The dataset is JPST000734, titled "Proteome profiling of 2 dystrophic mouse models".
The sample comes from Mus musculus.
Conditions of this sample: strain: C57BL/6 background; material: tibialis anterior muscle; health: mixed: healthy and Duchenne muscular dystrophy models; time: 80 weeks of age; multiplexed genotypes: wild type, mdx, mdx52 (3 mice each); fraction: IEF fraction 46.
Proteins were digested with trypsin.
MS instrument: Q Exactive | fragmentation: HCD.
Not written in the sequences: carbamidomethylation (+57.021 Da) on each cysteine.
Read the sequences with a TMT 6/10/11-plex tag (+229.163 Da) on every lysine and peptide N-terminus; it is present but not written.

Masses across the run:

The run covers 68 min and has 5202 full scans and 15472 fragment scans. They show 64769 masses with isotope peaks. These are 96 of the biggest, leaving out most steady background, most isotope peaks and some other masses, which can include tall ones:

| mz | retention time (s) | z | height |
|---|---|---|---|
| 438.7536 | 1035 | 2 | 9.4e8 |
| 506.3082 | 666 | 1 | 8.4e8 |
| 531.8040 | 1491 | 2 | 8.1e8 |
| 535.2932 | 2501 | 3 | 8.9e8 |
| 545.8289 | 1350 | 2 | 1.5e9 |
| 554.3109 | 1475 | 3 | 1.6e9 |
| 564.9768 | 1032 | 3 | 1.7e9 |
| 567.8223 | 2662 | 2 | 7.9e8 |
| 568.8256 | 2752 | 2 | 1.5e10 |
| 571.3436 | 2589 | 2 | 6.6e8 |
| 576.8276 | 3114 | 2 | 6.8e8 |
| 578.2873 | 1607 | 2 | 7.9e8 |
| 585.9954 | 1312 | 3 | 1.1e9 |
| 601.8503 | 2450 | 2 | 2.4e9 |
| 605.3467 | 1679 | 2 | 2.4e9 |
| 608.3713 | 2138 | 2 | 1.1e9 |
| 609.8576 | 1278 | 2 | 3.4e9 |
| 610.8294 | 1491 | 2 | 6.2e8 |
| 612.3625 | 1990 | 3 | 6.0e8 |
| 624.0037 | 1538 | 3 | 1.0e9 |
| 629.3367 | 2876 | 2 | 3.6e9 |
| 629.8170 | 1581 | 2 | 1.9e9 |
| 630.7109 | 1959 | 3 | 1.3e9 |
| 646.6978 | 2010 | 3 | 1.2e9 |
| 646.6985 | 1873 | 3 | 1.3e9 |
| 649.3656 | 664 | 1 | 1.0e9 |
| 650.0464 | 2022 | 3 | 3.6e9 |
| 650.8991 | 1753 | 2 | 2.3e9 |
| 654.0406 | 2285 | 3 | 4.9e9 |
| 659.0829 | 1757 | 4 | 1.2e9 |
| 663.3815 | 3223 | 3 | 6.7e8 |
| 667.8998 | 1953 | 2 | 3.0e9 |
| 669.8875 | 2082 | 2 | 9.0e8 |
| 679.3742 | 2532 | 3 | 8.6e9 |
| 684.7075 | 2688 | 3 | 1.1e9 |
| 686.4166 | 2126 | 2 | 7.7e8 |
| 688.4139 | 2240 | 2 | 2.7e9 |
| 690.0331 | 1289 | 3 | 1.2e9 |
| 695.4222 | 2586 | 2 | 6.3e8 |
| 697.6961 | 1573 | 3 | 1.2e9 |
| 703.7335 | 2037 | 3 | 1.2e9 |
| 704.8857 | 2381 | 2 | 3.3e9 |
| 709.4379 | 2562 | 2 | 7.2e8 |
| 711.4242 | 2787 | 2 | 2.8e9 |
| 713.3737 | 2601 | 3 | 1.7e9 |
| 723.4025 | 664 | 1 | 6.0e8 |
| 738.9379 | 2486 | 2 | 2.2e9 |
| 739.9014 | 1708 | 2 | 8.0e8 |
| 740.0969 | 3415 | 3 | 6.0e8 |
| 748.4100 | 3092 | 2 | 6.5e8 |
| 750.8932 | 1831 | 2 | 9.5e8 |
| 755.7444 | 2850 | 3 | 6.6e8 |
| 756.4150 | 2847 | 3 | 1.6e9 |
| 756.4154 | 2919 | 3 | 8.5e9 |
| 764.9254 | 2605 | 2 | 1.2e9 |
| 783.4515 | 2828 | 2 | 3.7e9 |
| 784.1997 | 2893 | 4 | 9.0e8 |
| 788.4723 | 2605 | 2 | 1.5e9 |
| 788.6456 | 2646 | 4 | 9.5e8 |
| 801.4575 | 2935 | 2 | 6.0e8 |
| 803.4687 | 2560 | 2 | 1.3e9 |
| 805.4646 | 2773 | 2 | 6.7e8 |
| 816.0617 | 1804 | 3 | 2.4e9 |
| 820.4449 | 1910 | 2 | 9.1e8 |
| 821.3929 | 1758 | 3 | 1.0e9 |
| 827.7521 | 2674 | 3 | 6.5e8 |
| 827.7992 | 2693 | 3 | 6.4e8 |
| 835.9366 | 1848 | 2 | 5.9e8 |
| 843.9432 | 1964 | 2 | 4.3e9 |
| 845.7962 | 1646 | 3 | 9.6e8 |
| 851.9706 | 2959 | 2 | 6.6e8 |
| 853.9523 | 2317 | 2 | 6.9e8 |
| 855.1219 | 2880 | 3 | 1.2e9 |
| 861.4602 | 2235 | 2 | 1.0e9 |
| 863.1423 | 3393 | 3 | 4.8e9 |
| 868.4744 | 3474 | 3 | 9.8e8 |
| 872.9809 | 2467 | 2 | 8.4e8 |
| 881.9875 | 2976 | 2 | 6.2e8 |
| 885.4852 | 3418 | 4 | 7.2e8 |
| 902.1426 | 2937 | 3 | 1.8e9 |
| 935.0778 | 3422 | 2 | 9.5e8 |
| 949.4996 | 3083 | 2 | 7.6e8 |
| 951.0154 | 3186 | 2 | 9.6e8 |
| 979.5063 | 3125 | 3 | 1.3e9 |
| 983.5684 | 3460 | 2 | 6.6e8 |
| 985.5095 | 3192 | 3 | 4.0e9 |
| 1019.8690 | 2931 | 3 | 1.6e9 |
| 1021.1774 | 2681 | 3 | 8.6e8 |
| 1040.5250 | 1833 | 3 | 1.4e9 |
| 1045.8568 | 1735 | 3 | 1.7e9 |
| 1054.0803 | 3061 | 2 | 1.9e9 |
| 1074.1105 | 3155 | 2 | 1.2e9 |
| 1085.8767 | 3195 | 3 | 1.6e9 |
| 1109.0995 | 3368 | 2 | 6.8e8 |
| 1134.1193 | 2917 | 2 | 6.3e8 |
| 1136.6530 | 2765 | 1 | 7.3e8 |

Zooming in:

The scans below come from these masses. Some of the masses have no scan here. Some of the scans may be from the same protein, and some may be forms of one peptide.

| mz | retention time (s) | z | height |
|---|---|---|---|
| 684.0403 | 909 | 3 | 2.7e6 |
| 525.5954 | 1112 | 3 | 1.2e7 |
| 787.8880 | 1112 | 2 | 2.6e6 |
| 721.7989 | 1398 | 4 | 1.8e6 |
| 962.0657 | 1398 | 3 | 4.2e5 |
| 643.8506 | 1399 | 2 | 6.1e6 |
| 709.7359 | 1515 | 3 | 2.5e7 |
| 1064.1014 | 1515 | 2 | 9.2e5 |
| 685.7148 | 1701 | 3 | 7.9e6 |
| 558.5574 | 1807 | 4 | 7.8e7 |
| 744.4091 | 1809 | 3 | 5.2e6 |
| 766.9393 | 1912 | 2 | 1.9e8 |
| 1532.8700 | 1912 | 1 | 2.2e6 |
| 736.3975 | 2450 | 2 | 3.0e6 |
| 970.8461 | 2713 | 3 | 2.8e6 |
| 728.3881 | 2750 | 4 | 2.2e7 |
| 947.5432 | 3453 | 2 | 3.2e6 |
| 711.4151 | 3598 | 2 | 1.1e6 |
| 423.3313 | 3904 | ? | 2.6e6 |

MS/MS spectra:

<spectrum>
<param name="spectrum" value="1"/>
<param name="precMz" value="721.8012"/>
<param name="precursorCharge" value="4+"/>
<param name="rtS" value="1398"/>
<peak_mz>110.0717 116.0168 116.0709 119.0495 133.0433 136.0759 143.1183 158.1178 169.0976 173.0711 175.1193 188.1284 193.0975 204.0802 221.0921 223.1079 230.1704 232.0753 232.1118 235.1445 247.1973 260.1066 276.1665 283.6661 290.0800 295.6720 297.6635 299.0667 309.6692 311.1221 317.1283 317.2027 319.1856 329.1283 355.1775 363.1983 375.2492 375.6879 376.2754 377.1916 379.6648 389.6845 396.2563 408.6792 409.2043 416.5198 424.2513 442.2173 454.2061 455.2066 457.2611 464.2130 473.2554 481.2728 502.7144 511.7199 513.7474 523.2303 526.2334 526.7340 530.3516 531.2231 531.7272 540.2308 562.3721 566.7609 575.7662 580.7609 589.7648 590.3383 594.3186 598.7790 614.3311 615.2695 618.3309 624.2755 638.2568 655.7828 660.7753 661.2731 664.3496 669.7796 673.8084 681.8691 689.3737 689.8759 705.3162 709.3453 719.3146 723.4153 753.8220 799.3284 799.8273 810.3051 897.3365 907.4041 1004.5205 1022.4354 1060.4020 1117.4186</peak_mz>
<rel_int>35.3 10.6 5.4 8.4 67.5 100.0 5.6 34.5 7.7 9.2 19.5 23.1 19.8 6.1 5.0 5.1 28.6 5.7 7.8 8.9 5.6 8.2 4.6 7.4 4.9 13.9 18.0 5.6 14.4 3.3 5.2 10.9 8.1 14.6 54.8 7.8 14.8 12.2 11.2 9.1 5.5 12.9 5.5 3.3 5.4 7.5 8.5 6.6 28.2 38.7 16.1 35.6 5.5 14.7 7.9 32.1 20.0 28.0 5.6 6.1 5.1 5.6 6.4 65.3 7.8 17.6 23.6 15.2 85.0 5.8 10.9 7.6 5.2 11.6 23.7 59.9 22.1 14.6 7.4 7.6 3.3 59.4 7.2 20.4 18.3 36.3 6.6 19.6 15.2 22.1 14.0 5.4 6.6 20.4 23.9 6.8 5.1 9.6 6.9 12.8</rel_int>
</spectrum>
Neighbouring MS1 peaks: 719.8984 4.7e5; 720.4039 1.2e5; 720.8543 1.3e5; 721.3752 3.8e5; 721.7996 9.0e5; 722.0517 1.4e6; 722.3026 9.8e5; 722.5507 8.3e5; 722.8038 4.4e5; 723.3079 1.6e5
Candidate: GHGHCEN(deam)GVCVCAVGYSGDDCSTR
Estimated confidence: 99%
Protein: Tenascin XB (Tnxb, A0A5F8MPH8)
Fragment matches:
mz,ion
136.0759,Y immonium
589.7648,b9++
133.0433,C(cam) immonium
540.2308,b8++
669.7796,b10++
110.0717,H immonium
511.7199,b7++
230.1704,tag ion
454.2061,b6++
523.2303,y4+
897.3365,y8+
618.3309,b4+
638.2568,y5+
810.3051,y7+
193.0975,internal GY-CO
175.1193,y1+
719.3146,b11++
580.7609,b9-H2O++
481.2728,b3+
309.6692,b4++
389.6845,b5++
1117.4186,y10+
1022.4354,b7+
424.2513,b2+
260.1066,internal VC
502.7144,b7-H2O++
232.1118,internal VC-CO
363.1983,y3+
661.2731,b10-NH3++
660.7753,b10-H2O++
1060.4020,y9+
907.4041,b6+
799.8273,b12++ 13C
531.7272,b8-H2O++ 13C
204.0802,internal CA-CO
590.3383,a4+
232.0753,internal CA
531.2231,b8-H2O++
396.2563,a2+
799.3284,b12++
317.1283,internal GVC
221.0921,internal GY
290.0800,internal CE
276.1665,y2+
311.1221,y5-NH3++

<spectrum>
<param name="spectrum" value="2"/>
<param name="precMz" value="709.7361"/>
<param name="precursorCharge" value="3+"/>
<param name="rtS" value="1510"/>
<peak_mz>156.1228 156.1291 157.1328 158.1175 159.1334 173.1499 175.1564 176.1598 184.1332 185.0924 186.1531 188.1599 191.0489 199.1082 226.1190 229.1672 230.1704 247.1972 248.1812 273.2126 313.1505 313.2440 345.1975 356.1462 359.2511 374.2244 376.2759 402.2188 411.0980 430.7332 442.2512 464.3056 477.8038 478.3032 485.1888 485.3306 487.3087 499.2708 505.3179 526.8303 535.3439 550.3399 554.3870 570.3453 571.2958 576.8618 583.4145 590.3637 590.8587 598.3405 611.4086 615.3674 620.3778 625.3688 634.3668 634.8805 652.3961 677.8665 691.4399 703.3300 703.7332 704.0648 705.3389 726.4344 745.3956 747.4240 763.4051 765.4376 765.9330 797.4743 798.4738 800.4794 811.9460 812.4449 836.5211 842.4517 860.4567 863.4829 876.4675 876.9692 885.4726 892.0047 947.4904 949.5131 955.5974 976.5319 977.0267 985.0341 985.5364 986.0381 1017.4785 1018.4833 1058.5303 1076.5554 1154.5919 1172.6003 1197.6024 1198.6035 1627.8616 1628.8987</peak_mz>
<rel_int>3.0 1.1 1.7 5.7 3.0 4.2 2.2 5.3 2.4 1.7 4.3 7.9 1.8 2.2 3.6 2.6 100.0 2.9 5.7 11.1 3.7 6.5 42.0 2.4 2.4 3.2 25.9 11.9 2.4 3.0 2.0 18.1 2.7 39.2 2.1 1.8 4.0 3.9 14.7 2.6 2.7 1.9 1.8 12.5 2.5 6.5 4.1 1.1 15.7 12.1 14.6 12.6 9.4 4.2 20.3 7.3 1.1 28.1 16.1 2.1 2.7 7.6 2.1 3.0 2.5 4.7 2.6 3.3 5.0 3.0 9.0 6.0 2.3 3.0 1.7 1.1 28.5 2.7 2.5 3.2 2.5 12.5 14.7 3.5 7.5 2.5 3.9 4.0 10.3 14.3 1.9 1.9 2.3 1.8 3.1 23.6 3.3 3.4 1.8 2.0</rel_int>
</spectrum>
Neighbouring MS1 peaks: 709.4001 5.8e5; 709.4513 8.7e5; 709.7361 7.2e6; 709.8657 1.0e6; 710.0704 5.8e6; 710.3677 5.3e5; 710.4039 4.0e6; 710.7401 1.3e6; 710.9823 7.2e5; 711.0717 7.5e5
Candidate: DGPVKPQSPEEEK
Estimated confidence: 99%
Protein: Zinc transporter SLC39A7 (Slc39a7, Q31125)
Fragment matches:
mz,ion
230.1704,tag ion
345.1975,b1+
478.3032,b5++
860.4567,y5+
376.2759,y1+
1172.6003,y8+
634.3668,y3+
590.8587,b7++
505.3179,y2+
947.4904,y6+
611.4086,internal GPVK
892.0047,y12++
570.3453,a4+
598.3405,b4+
402.2188,b2+
704.0648,precursor-NH3+++
955.5974,b5+
765.9330,y9++ 13C
747.4240,b10++
625.3688,b8-H2O++
487.3087,y2-H2O+
499.2708,b3+
313.1505,internal PQS
226.1190,internal PQ
765.4376,y9++
876.9692,b12++ 13C
374.2244,a2+
1154.5919,y8-H2O+
430.7332,y5++
812.4449,b11++ 13C
703.7332,precursor-H2O+++
526.8303,b6++
763.4051,y4+
876.4675,b12++
745.3956,y4-H2O+
356.1462,internal PEE
359.2511,y1-NH3+
1058.5303,y7-NH3+
811.9460,b11++
485.1888,internal PEEE
554.3870,internal PVK
185.0924,internal SP
842.4517,y5-H2O+

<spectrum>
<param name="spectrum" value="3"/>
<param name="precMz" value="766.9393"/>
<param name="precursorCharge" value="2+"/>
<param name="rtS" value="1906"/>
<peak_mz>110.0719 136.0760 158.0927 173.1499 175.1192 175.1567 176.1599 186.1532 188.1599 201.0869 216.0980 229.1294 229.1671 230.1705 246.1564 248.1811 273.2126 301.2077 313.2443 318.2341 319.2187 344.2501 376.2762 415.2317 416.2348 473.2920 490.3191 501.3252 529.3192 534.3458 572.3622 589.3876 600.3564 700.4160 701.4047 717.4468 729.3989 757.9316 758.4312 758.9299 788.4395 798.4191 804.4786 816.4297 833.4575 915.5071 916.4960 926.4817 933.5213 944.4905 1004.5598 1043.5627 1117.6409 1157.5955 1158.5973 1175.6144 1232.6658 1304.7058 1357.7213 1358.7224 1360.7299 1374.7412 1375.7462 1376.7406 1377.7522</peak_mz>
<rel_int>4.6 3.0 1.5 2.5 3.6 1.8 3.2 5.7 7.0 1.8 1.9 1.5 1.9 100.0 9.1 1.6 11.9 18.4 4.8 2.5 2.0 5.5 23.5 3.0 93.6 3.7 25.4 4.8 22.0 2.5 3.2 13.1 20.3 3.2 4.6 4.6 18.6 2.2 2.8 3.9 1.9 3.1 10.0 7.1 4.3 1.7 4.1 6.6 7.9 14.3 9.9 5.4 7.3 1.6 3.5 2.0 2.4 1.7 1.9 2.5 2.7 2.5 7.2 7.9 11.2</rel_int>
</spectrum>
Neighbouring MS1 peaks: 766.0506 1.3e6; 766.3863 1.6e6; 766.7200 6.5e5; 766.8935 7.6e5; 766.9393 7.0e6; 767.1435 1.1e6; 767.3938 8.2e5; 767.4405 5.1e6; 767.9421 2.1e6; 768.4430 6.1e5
Candidate: ADIAESQVNK
Estimated confidence: 99%
Protein: Myosin-4 (Myh4, Q5SX39) (or a close relative)
Fragment matches:
mz,ion
230.1705,tag ion
416.2348,b2+
490.3191,y2+
376.2762,y1+
529.3192,b3+
600.3564,b4+
729.3989,b5+
301.2077,b1+
944.4905,b7+
589.3876,y3+
273.2126,a1+
804.4786,y5+
1004.5598,y7+
933.5213,y6+
1117.6409,y8+
816.4297,b6+
926.4817,b7-H2O+
1043.5627,b8+
501.3252,a3+
701.4047,a5+
717.4468,y4+
916.4960,y6-NH3+
758.9299,precursor-NH3++ 13C
473.2920,y2-NH3+
572.3622,y3-NH3+
700.4160,y4-NH3+
798.4191,b6-H2O+
758.4312,precursor-NH3++
1232.6658,y9+
757.9316,precursor-H2O++
216.0980,internal SQ
788.4395,a6+
201.0869,internal AE
915.5071,y6-H2O+
1157.5955,b9+

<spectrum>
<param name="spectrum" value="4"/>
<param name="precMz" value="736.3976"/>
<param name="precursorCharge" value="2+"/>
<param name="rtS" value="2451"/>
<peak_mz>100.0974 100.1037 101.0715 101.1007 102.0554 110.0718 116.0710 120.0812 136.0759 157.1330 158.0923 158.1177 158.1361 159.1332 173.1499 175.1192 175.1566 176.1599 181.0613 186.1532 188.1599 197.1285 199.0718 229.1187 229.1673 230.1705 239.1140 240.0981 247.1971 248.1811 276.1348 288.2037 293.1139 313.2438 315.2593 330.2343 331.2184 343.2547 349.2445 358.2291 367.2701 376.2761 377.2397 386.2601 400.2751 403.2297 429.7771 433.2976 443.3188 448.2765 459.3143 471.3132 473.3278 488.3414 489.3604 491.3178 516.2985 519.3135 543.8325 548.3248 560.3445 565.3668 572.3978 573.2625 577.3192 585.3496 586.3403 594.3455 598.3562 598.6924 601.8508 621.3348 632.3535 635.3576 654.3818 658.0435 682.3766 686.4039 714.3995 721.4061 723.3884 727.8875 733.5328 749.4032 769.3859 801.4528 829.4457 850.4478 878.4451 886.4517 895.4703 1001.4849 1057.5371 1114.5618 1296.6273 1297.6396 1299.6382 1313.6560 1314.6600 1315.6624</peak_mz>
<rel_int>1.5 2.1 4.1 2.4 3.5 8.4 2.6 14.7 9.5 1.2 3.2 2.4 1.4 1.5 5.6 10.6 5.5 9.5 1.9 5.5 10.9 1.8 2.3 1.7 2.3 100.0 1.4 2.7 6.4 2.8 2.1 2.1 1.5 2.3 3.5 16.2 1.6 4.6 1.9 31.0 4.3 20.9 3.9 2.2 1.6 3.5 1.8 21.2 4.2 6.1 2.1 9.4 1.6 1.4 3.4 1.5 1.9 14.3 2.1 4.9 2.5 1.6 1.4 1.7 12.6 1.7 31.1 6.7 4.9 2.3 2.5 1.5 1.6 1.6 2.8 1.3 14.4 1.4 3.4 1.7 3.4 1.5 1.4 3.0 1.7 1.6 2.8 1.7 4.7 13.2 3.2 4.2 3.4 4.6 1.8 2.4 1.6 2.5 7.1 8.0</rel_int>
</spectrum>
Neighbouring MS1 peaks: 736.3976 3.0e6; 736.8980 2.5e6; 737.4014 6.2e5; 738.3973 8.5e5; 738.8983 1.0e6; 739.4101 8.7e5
Candidate: QLDYEW(diox)K
Estimated confidence: 90%
Protein: 5'-AMP-activated protein kinase catalytic subunit alpha-1 (Prkaa1, Q5EG47)
Fragment matches:
mz,ion
230.1705,tag ion
586.3403,b3+
358.2291,b1+
376.2761,y1+
330.2343,a1+
886.4517,y4+
577.3192,y2-NH3+
136.0759,Y immonium
471.3132,b2+
594.3455,y2+
878.4451,b5+
1114.5618,y6+
443.3188,a2+
1001.4849,y5+
101.0715,Q immonium
102.0554,E immonium
723.3884,y3+
749.4032,b4+
850.4478,a5+
721.4061,a4+
727.8875,precursor-NH3++

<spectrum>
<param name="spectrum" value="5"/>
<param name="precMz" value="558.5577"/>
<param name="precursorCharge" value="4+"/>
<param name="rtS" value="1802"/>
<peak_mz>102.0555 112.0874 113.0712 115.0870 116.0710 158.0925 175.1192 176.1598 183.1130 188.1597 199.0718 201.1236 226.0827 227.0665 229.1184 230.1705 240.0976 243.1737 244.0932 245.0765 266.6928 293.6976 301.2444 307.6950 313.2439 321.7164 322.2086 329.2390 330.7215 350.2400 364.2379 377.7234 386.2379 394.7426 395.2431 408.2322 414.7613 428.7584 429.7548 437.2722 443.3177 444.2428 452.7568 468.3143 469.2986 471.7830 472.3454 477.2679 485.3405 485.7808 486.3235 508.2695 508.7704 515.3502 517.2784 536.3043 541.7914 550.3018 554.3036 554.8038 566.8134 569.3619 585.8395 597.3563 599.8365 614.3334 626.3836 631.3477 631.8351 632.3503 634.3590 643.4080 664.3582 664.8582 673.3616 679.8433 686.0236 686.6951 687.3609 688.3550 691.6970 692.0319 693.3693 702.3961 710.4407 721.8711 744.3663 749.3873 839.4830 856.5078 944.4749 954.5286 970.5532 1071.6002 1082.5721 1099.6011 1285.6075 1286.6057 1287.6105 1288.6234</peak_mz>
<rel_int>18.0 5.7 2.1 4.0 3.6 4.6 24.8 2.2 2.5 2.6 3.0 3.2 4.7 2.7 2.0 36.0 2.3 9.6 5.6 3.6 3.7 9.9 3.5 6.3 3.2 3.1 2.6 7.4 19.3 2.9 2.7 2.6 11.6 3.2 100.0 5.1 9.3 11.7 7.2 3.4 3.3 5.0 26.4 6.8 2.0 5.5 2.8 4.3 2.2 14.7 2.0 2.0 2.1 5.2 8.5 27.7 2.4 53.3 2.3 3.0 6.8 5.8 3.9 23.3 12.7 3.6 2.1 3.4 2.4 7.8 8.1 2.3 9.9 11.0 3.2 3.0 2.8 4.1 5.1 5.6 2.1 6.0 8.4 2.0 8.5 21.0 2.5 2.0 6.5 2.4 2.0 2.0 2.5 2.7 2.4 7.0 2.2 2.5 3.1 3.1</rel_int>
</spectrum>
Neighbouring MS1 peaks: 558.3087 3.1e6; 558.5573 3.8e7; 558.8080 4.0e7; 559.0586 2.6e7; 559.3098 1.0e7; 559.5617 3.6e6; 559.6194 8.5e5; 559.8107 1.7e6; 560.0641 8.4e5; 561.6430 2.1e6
Candidate: VRELENEVEN(deam)EQKR
Estimated confidence: 99%
Protein: Myosin-4 (Myh4, Q5SX39)
Fragment matches:
mz,ion
395.2431,y4++
550.3018,b7++
230.1705,tag ion
452.7568,y5++
175.1192,y1+
597.3563,b3-NH3+
721.8711,b10++
330.7215,y3++
102.0555,E immonium
485.7808,b6++
599.8365,b8++
428.7584,b5++
386.2379,y4-H2O++
664.8582,b9++ 13C
664.3582,b9++
243.1737,b2++
710.4407,b4-NH3+
517.2784,y6++
329.2390,b1+
1099.6011,b7+
468.3143,b2-NH3+
566.8134,y7++
839.4830,b5-NH3+
307.6950,b3++
112.0874,R-NH3 immonium
244.0932,internal EN
688.3550,y9++
515.3502,y2-NH3+
444.2428,y5-NH3++
226.0827,internal EN-H2O
158.0925,y1-NH3+
477.2679,b6-NH3++
266.6928,y2++
245.0765,internal EN(deam)
301.2444,a1+
201.1236,internal EV-CO
679.8433,y9-NH3++
227.0665,internal EN(deam)-H2O
1071.6002,a7+
364.2379,b4++
322.2086,y3-NH3++
970.5532,b6+
744.3663,y10-NH3++
1082.5721,b7-NH3+
856.5078,b5+
541.7914,b7-NH3++
643.4080,y3-NH3+
554.3036,precursor-NH3++++
485.3405,b2+
508.7704,y6-NH3++
486.3235,internal QK
229.1184,internal EV
508.2695,y6-H2O++

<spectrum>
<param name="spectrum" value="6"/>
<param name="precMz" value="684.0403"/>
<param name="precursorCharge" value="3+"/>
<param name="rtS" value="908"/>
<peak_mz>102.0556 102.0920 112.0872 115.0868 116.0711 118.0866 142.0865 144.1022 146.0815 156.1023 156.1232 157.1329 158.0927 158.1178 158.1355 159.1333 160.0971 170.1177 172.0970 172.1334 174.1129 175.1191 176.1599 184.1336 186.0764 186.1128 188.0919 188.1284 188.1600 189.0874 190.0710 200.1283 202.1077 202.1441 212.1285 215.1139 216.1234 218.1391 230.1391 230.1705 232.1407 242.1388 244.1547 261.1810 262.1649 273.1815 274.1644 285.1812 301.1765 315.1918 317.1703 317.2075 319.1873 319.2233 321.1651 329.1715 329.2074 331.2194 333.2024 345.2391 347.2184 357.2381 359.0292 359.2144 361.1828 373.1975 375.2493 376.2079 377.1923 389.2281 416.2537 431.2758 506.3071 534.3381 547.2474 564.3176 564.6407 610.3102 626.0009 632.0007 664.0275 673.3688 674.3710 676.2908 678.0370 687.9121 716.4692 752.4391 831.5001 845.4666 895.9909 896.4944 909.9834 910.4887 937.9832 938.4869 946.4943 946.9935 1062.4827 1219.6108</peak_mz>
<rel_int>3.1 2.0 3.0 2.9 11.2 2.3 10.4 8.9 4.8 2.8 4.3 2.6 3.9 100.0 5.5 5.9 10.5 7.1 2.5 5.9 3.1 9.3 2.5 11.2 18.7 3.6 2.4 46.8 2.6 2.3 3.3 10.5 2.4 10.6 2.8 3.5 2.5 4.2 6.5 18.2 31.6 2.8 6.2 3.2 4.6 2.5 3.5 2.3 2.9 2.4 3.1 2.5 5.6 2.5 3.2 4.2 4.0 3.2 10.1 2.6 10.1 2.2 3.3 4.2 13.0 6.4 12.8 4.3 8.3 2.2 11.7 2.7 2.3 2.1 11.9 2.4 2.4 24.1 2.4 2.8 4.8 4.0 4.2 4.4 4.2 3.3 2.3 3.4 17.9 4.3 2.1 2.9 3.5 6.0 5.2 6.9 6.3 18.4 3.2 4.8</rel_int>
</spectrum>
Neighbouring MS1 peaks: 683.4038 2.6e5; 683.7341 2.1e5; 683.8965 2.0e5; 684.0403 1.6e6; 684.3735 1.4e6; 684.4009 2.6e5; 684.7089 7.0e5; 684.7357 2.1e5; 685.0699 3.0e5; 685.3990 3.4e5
Candidate: EKN(deam)GKEEGEEGR
Estimated confidence: 99%
Protein: BOS complex subunit NOMO1 (Nomo1, Q6GQT9)
Fragment matches:
mz,ion
232.1407,y2+
610.3102,y9++
230.1705,tag ion
831.5001,b3+
361.1828,y3+
547.2474,y5+
416.2537,b3++
175.1191,y1+
910.4887,b10++ 13C
1219.6108,y9+
676.2908,y6+
845.4666,b9++
359.2144,b1+
678.0370,precursor-H2O+++
673.3688,internal GKEE
158.0927,y1-NH3+
909.9834,b10++
215.1139,y2-NH3+
752.4391,b7++
687.9121,b6++
331.2194,a1+
102.0556,E immonium
112.0872,R-NH3 immonium
564.6407,y11+++
716.4692,b2+

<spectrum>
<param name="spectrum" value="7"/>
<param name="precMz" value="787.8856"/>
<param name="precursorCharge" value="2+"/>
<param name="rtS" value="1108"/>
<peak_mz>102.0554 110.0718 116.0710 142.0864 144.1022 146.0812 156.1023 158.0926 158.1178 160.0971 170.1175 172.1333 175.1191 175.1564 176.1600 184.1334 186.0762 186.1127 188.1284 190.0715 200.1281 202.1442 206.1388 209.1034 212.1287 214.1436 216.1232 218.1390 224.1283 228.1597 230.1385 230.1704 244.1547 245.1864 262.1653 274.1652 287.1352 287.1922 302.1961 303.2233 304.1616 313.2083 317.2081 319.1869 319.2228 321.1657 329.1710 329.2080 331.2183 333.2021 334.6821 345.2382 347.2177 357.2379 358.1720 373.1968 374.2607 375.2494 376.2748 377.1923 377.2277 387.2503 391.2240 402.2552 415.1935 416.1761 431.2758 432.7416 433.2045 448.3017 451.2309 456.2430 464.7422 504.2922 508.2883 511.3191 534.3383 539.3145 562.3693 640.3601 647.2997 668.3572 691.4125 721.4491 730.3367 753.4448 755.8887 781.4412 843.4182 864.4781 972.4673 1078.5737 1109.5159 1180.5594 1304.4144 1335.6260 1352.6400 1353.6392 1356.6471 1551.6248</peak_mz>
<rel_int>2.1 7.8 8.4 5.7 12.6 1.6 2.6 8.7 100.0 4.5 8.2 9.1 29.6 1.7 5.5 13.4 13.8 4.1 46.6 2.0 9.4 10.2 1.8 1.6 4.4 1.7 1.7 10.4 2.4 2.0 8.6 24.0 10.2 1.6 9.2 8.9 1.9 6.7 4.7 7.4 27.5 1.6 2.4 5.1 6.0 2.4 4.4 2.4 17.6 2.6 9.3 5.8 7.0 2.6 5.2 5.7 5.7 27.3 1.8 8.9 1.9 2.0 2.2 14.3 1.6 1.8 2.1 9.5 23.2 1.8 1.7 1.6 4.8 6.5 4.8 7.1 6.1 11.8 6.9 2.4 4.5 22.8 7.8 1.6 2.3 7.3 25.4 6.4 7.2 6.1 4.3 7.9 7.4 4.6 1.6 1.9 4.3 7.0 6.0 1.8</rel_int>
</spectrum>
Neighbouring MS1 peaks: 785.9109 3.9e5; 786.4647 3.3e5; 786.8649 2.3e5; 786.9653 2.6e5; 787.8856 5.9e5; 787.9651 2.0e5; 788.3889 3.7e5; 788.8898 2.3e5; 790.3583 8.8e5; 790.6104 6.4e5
Candidate: TAHEIM(ox)VDEER
Estimated confidence: 99%
Protein: Large ribosomal subunit protein uL1m (Mrpl1, Q99N96)
Fragment matches:
mz,ion
175.1191,y1+
304.1616,y2+
755.8887,precursor-CH4SO++
230.1704,tag ion
433.2045,y3+
668.3572,b4+
331.2183,b1+
402.2552,b2+
539.3145,b3+
158.0926,y1-NH3+
1078.5737,b8-CH4SO+
110.0718,H immonium
303.2233,a1+
1109.5159,y9-CH4SO+
753.4448,a5+
843.4182,y7-CH4SO+
511.3191,a3+
781.4412,b5+
864.4781,b6-CH4SO+
374.2607,a2+
464.7422,b6++
1180.5594,y10-CH4SO+
647.2997,y5+
972.4673,y8-CH4SO+
640.3601,a4+
730.3367,y6-CH4SO+
391.2240,b5++
102.0554,E immonium
287.1352,y2-NH3+
416.1761,y3-NH3+
451.2309,internal AHEI
415.1935,y3-H2O+

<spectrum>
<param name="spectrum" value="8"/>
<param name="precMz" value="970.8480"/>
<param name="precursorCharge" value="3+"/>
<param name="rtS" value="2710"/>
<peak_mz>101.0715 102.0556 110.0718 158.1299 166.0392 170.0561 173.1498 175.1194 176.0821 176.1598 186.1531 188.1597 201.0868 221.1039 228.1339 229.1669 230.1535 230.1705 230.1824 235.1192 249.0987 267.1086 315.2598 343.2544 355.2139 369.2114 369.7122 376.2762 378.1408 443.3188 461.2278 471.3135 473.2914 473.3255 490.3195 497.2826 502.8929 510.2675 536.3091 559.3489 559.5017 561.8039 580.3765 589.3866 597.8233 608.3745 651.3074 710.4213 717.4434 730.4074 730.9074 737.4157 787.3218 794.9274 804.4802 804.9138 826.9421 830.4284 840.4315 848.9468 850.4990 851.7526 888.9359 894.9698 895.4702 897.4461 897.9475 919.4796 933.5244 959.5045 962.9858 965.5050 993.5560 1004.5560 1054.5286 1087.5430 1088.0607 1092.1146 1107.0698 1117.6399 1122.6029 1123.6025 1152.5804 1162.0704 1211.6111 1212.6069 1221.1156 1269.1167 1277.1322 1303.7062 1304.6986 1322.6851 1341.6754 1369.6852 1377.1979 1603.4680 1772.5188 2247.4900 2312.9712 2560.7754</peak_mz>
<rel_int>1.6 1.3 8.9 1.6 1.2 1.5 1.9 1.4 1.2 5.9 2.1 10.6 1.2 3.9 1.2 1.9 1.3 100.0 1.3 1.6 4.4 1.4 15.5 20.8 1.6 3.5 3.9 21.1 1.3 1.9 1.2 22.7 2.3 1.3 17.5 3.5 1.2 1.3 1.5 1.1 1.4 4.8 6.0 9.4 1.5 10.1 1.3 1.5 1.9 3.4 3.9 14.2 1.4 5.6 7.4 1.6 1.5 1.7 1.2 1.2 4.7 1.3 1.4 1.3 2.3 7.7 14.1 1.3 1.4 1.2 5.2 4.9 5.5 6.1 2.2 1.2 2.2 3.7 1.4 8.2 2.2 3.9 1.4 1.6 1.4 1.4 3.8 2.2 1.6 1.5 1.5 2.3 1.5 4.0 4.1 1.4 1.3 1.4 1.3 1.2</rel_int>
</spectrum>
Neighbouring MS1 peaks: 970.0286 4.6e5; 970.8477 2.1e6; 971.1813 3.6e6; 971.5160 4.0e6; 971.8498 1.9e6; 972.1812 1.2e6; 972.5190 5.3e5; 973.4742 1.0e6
Candidate: IQHELE(me)EAEERADIAESQVNK
Estimated confidence: 45%
Other possibilities: LQHELE(me)EAEERADIAESQVNK, probability 45%
Protein: Myosin-4 (Myh4, Q5SX39) (or a close relative)
Fragment matches for the leading candidate:
mz,ion
230.1705,tag ion
471.3135,b2+
376.2762,y1+
343.2544,b1+
490.3195,y2+
315.2598,a1+
737.4157,b4+
897.9475,b13++ 13C
608.3745,b3+
589.3866,y3+
110.0718,H immonium
1117.6399,y8+
897.4461,b13++
804.4802,y5+
1004.5560,y7+
580.3765,a3+
794.9274,y12++
993.5560,b6+
561.8039,b7++
850.4990,b5+
249.0987,internal HE-H2O
730.9074,y11++ 13C
497.2826,b6++
369.2114,b4++
730.4074,y11++
473.2914,y2-NH3+
895.4702,y14++ 13C
1322.6851,b9+
1122.6029,b7+
443.3188,a2+
717.4434,y4+
101.0715,Q immonium
1304.6986,y10+ 13C
1303.7062,y10+
933.5244,y6+
1152.5804,b18-H2O++
888.9359,b13-NH3++
267.1086,internal HE
1211.6111,y19-H2O++
894.9698,y14++
102.0556,E immonium
228.1339,internal QV
201.0868,internal EA

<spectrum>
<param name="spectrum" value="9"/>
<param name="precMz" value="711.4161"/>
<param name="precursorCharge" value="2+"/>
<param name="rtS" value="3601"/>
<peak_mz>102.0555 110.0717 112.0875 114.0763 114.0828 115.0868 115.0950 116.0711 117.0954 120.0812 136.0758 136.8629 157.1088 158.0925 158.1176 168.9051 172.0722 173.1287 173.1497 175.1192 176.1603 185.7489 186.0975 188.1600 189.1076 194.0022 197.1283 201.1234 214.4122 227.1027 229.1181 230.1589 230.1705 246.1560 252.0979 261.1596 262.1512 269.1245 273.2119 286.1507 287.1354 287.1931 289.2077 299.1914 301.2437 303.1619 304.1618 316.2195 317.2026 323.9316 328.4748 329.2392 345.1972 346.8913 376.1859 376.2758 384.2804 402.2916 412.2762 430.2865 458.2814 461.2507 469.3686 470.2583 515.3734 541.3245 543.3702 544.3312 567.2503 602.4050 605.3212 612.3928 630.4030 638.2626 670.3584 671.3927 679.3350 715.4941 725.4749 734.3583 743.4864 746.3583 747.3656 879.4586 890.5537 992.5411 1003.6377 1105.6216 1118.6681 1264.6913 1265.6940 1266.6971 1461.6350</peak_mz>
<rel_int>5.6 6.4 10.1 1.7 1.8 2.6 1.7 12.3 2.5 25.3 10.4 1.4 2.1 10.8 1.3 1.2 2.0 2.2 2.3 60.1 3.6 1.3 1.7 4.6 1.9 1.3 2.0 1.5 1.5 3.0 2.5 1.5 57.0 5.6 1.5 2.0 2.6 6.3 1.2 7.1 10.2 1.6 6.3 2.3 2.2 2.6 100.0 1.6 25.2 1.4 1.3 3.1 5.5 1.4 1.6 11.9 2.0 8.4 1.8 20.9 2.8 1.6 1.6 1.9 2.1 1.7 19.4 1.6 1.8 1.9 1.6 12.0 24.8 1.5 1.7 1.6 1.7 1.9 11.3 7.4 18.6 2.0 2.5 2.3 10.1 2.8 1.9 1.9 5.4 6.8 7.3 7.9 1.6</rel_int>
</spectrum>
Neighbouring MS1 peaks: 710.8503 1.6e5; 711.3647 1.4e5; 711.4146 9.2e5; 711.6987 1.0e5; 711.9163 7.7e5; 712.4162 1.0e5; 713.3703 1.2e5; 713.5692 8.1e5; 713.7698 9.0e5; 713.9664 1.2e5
Candidate: SLLSLFLDER
Estimated confidence: 99%
Protein: Dolichol kinase (Dolk, Q8R2Y3)
Fragment matches:
mz,ion
304.1618,y2+
175.1192,y1+
230.1705,tag ion
120.0812,F immonium
317.2026,b1+
630.4030,b4+
430.2865,b2+
543.3702,b3+
743.4864,b5+
612.3928,b4-H2O+
725.4749,b5-H2O+
158.0925,y1-NH3+
287.1354,y2-NH3+
890.5537,b6+
112.0875,R-NH3 immonium
402.2916,a2+
286.1507,y2-H2O+
289.2077,a1+
102.0555,E immonium
1118.6681,b8+
992.5411,y8+
229.1181,internal LD
879.4586,y7+
173.1287,internal LS-CO
515.3734,a3+
157.1088,y1-H2O+
261.1596,internal LF
1003.6377,b7+
602.4050,a4+
715.4941,a5+
1105.6216,y9+
412.2762,b2-H2O+
679.3350,y5+
376.1859,internal FLD
201.1234,internal LS

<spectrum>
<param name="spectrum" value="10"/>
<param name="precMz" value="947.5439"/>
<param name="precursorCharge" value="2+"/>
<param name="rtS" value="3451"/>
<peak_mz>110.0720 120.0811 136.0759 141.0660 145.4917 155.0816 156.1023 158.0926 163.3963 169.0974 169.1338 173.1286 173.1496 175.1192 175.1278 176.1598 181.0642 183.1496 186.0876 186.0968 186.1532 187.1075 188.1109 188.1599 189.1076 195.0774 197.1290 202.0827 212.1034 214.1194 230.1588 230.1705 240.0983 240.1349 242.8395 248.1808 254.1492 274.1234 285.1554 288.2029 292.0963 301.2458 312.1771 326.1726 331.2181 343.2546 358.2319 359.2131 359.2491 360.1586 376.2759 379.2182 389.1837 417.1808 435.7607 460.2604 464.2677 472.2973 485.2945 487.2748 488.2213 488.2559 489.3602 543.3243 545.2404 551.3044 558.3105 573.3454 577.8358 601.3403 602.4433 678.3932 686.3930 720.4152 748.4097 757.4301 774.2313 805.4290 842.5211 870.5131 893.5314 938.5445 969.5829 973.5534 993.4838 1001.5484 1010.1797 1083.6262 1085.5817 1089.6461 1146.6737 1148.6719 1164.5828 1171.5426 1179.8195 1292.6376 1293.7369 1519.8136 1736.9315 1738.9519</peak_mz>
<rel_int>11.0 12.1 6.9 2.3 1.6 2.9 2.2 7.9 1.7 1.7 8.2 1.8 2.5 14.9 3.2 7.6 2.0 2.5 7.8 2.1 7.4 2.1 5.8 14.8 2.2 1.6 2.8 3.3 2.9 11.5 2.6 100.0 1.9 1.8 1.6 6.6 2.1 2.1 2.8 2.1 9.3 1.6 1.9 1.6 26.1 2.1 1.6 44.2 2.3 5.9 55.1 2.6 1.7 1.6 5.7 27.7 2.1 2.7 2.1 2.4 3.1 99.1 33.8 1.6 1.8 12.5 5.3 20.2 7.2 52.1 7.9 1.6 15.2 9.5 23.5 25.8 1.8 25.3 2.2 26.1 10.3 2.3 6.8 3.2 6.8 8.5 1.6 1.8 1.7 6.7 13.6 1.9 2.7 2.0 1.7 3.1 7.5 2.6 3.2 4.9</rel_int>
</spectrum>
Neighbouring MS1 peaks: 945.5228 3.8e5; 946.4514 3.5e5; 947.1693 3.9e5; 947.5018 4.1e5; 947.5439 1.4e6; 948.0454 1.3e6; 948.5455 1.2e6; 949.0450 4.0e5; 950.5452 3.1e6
Candidate: EEIFGPVM(diox)QILK
Estimated confidence: 90%
Protein: Aldehyde dehydrogenase, mitochondrial (Aldh2, P47738)
Fragment matches:
mz,ion
230.1705,tag ion
488.2559,b2+
376.2759,y1+
601.3403,b3+
359.2131,b1+
489.3602,y2+
460.2604,a2+
331.2181,a1+
805.4290,b5+
748.4097,b4+
573.3454,a3+
1146.6737,y8+
120.0811,F immonium
893.5314,y5+
720.4152,a4+
292.0963,internal M(diox)Q
1001.5484,b7+
169.1338,internal PV-CO
602.4433,y3+
1293.7369,y9+
1089.6461,y7+
360.1586,internal PVM(diox)
973.5534,a7+
1292.6376,b9+
155.0816,internal GP
197.1290,internal PV
1164.5828,b8+
938.5445,precursor-H2O++
359.2491,y1-NH3+
254.1492,internal GPV
417.1808,internal GPVM(diox)

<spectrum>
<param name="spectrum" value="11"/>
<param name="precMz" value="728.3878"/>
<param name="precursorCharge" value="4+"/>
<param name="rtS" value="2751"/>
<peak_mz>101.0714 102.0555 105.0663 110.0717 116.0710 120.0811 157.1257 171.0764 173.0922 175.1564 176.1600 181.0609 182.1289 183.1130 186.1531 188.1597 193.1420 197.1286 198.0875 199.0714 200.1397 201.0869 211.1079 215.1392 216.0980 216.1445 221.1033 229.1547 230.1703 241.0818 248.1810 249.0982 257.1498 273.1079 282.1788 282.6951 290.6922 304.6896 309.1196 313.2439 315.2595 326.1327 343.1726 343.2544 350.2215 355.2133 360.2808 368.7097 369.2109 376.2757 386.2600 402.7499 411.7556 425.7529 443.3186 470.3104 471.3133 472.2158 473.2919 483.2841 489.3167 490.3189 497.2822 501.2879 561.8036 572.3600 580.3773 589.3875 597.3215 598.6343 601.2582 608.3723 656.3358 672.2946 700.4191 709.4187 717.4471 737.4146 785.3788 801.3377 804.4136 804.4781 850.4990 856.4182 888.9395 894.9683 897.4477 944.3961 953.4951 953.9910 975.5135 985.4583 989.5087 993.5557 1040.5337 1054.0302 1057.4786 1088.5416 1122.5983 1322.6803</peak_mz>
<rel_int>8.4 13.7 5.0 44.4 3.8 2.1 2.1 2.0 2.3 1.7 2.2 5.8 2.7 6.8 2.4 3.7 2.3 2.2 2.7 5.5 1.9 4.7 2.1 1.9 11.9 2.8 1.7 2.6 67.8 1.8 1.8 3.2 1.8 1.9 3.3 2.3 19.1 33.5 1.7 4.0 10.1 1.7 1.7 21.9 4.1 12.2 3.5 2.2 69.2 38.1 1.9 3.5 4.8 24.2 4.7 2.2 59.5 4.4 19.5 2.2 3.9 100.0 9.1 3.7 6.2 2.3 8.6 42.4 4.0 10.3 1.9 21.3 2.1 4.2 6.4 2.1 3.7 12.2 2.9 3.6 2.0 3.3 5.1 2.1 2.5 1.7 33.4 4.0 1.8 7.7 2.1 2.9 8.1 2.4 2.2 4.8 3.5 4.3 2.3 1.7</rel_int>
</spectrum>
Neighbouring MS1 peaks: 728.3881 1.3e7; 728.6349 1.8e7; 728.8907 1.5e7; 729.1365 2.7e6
Candidate: IQHELE(me)EAEERADIAESQVNK
Estimated confidence: 45%
Other possibilities: LQHELE(me)EAEERADIAESQVNK, probability 45%
Protein: Myosin-4 (Myh4, Q5SX39) (or a close relative)
Fragment matches for the leading candidate:
mz,ion
490.3189,y2+
369.2109,b4++
230.1703,tag ion
471.3133,b2+
110.0717,H immonium
589.3875,y3+
376.2757,y1+
304.6896,b3++
897.4477,b13++
425.7529,b5++
343.2544,b1+
608.3723,b3+
473.2919,y2-NH3+
102.0555,E immonium
737.4146,b4+
216.0980,internal SQ
598.6343,b13+++
315.2595,a1+
497.2822,b6++
580.3773,a3+
101.0714,Q immonium
989.5087,b15++
953.9910,b14++
700.4191,y4-NH3+
561.8036,b7++
850.4990,b5+
1054.0302,b16++
443.3186,a2+
201.0869,internal EA
472.2158,internal ERAD
1088.5416,b17-H2O++
597.3215,b8++
717.4471,y4+
804.4781,y5+
198.0875,internal SQ-H2O
229.1547,internal LE(me)-CO
888.9395,b13-NH3++
993.5557,b6+
173.0922,internal EA-CO
572.3600,y3-NH3+
1122.5983,b7+
709.4187,a4+
804.4136,b11++
273.1079,internal E(me)E
257.1498,internal LE(me)
343.1726,internal RAD
894.9683,y14++
1322.6803,b9+

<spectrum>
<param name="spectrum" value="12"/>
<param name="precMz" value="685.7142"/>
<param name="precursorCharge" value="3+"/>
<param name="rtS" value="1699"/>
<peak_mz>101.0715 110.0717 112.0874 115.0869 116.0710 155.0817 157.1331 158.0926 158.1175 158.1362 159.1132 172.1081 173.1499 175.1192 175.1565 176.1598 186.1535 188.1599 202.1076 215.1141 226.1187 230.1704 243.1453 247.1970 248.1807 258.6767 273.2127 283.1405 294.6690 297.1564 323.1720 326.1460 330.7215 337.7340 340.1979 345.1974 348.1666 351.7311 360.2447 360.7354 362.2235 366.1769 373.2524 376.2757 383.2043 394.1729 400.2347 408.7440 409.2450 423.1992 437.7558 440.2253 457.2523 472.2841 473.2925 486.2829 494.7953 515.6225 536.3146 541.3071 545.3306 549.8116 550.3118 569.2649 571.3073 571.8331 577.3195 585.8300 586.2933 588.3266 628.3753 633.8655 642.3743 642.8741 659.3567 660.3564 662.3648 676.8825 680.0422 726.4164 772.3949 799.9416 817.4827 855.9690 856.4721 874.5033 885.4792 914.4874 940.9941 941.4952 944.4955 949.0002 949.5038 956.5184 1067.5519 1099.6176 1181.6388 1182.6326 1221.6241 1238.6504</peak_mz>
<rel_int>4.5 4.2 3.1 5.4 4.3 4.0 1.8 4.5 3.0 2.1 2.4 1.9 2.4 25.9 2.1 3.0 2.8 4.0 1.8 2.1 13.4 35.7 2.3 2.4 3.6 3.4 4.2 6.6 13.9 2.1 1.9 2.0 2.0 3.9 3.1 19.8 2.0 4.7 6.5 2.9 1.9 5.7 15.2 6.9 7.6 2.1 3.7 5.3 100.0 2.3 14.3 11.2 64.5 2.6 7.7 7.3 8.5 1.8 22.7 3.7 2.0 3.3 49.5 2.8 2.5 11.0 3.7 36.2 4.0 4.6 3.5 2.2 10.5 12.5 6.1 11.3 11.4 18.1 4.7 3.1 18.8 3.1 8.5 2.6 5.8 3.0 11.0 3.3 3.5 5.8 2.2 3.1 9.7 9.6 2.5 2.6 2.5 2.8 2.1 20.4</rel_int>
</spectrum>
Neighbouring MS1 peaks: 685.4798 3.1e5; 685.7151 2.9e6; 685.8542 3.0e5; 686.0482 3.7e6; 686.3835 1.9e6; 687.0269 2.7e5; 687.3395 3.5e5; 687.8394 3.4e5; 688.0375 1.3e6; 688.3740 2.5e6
Candidate: DKDGPQAISVEGPQR
Estimated confidence: 99%
Protein: Tenascin XB (Tnxb, A0A5F8MPH8)
Fragment matches:
mz,ion
409.2450,b3++
457.2523,y4+
550.3118,b6++
585.8300,b7++
230.1704,tag ion
175.1192,y1+
1238.6504,y12+
345.1974,b1+
772.3949,y7+
676.8825,b9-H2O++
437.7558,b4++
226.1187,internal PQ
642.8741,b8++ 13C
440.2253,y4-NH3+
885.4792,y8+
642.3743,b8++
956.5184,y9+
817.4827,b3+
473.2925,internal KD
383.2043,y3-NH3+
486.2829,b5++
283.1405,internal GPQ
680.0422,precursor-NH3+++
351.7311,b2++
158.0926,y1-NH3+
101.0715,Q immonium
155.0817,internal GP
586.2933,y5+
541.3071,b6-H2O++
400.2347,y3+
577.3195,b7-NH3++
112.0874,R-NH3 immonium
726.4164,b10-H2O++
799.9416,b11++
874.5033,b4+
1182.6326,y11+ 13C
569.2649,y5-NH3+
1099.6176,b6+
855.9690,y14++
1181.6388,y11+
1067.5519,y10-NH3+
1221.6241,y12-NH3+
297.1564,internal PQA

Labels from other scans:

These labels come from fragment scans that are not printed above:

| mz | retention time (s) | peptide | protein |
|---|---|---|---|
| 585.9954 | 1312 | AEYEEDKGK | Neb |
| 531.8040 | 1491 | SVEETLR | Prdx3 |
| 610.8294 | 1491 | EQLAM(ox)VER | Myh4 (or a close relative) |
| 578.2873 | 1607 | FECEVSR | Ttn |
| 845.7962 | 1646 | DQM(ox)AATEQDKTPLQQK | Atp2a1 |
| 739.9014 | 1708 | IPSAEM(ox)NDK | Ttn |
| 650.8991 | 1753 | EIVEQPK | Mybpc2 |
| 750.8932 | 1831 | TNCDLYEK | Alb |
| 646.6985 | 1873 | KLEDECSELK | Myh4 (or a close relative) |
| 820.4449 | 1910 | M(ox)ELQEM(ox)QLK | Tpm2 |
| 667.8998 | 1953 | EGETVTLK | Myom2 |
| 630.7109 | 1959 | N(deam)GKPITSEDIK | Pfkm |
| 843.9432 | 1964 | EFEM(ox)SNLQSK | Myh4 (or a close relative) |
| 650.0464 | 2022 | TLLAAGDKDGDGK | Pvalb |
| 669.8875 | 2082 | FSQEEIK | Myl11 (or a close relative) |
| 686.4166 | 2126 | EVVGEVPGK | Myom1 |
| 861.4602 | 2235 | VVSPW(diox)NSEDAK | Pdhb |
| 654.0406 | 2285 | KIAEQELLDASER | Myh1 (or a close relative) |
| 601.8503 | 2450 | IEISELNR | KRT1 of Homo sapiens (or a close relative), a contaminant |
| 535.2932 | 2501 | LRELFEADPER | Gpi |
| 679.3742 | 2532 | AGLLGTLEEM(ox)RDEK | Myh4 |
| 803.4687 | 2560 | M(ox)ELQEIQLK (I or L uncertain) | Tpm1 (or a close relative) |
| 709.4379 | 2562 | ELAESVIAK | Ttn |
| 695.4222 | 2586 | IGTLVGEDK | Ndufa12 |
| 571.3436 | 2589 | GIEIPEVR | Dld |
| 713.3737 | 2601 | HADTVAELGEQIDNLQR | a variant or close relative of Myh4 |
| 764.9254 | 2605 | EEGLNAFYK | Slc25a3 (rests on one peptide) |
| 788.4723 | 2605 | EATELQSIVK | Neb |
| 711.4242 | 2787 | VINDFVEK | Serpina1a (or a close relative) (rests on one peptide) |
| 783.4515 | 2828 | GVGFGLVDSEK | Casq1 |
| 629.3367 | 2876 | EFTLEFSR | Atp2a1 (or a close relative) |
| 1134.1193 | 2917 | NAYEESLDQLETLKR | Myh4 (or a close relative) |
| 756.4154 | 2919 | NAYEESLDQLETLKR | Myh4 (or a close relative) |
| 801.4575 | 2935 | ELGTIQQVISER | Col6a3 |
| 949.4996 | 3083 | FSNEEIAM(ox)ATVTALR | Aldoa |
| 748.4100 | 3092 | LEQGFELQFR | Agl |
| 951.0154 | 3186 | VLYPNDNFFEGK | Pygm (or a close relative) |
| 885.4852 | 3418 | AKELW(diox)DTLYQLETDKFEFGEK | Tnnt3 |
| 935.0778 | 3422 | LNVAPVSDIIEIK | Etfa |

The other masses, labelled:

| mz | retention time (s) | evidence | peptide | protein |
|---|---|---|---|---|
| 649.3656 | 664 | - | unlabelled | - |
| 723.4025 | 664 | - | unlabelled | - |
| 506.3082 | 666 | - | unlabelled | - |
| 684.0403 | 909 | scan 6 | EKN(deam)GKEEGEEGR | Nomo1 |
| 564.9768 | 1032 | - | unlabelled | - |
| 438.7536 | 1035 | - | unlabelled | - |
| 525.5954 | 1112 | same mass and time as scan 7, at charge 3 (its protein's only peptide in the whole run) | TAHEIM(ox)VDEER | Mrpl1 (rests on one peptide) |
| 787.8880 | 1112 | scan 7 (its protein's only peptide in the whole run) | TAHEIM(ox)VDEER | Mrpl1 (rests on one peptide) |
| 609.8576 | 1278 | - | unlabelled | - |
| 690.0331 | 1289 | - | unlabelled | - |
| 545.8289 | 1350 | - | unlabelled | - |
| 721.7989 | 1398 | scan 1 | GHGHCEN(deam)GVCVCAVGYSGDDCSTR | Tnxb |
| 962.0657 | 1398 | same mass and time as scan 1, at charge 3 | GHGHCEN(deam)GVCVCAVGYSGDDCSTR | Tnxb |
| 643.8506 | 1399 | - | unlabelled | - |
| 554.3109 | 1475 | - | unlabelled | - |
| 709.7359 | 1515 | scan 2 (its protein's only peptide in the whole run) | DGPVKPQSPEEEK | Slc39a7 (rests on one peptide) |
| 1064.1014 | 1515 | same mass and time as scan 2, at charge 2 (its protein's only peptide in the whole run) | DGPVKPQSPEEEK | Slc39a7 (rests on one peptide) |
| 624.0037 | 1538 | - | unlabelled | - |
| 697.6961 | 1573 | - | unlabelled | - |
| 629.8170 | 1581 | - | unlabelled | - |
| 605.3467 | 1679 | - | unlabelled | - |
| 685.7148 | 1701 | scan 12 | DKDGPQAISVEGPQR | Tnxb |
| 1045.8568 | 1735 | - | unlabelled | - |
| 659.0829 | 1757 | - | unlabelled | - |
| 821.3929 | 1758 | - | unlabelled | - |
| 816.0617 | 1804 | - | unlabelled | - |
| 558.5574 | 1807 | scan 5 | VRELENEVEN(deam)EQKR | Myh4 |
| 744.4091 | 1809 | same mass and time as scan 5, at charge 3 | VRELENEVEN(deam)EQKR | Myh4 |
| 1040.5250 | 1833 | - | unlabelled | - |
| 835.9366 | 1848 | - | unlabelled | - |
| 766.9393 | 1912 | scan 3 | ADIAESQVNK | Myh4 (or a close relative) |
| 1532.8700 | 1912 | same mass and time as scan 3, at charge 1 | ADIAESQVNK | Myh4 (or a close relative) |
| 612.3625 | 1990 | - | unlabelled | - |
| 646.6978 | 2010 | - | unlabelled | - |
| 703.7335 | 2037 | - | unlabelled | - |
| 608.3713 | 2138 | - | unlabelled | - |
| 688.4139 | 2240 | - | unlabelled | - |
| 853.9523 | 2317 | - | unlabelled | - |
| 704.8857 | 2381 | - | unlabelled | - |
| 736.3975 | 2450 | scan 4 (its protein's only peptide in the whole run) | QLDYEW(diox)K | Prkaa1 (rests on one peptide) |
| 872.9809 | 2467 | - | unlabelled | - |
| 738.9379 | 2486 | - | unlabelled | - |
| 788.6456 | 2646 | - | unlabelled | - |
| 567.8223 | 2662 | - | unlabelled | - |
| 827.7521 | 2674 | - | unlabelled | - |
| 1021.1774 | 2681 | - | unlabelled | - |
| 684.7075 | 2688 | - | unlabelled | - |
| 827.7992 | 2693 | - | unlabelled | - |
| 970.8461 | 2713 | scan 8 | IQHELE(me)EAEERADIAESQVNK (I or L uncertain) | Myh4 (or a close relative) |
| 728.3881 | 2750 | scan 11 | IQHELE(me)EAEERADIAESQVNK (I or L uncertain) | Myh4 (or a close relative) |
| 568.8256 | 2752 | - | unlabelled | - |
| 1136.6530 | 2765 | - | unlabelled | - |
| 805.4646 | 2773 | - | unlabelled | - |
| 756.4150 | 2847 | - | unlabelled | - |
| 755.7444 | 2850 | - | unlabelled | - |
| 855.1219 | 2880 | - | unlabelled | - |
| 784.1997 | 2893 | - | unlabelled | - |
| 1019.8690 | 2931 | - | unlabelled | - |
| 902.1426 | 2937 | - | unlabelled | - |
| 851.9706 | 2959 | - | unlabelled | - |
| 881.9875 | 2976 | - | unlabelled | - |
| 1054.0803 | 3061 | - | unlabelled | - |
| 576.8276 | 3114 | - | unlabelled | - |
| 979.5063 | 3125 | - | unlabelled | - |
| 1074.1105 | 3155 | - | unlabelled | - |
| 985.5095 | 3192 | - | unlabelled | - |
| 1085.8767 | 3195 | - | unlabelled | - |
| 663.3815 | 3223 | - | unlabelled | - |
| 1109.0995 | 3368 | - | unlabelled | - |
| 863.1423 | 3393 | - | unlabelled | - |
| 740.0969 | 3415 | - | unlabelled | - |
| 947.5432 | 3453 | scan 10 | EEIFGPVM(diox)QILK | Aldh2 |
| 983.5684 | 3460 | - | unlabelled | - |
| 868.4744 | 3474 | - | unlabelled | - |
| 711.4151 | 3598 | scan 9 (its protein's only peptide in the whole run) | SLLSLFLDER | Dolk (rests on one peptide) |
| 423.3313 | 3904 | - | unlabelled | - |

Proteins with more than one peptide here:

- Scans 1 and 12: 2 peptides of Tenascin XB (Tnxb, A0A5F8MPH8). These scans cover residues 521-544 and 1327-1341 of its 4356 residues.
- Scans 3, 5, 8 and 11: 3 peptides of Myosin-4 (Myh4, Q5SX39). These scans cover residues 1823-1836 and 1903-1923 of its 1939 residues. 2 of the peptides could also come from a close relative.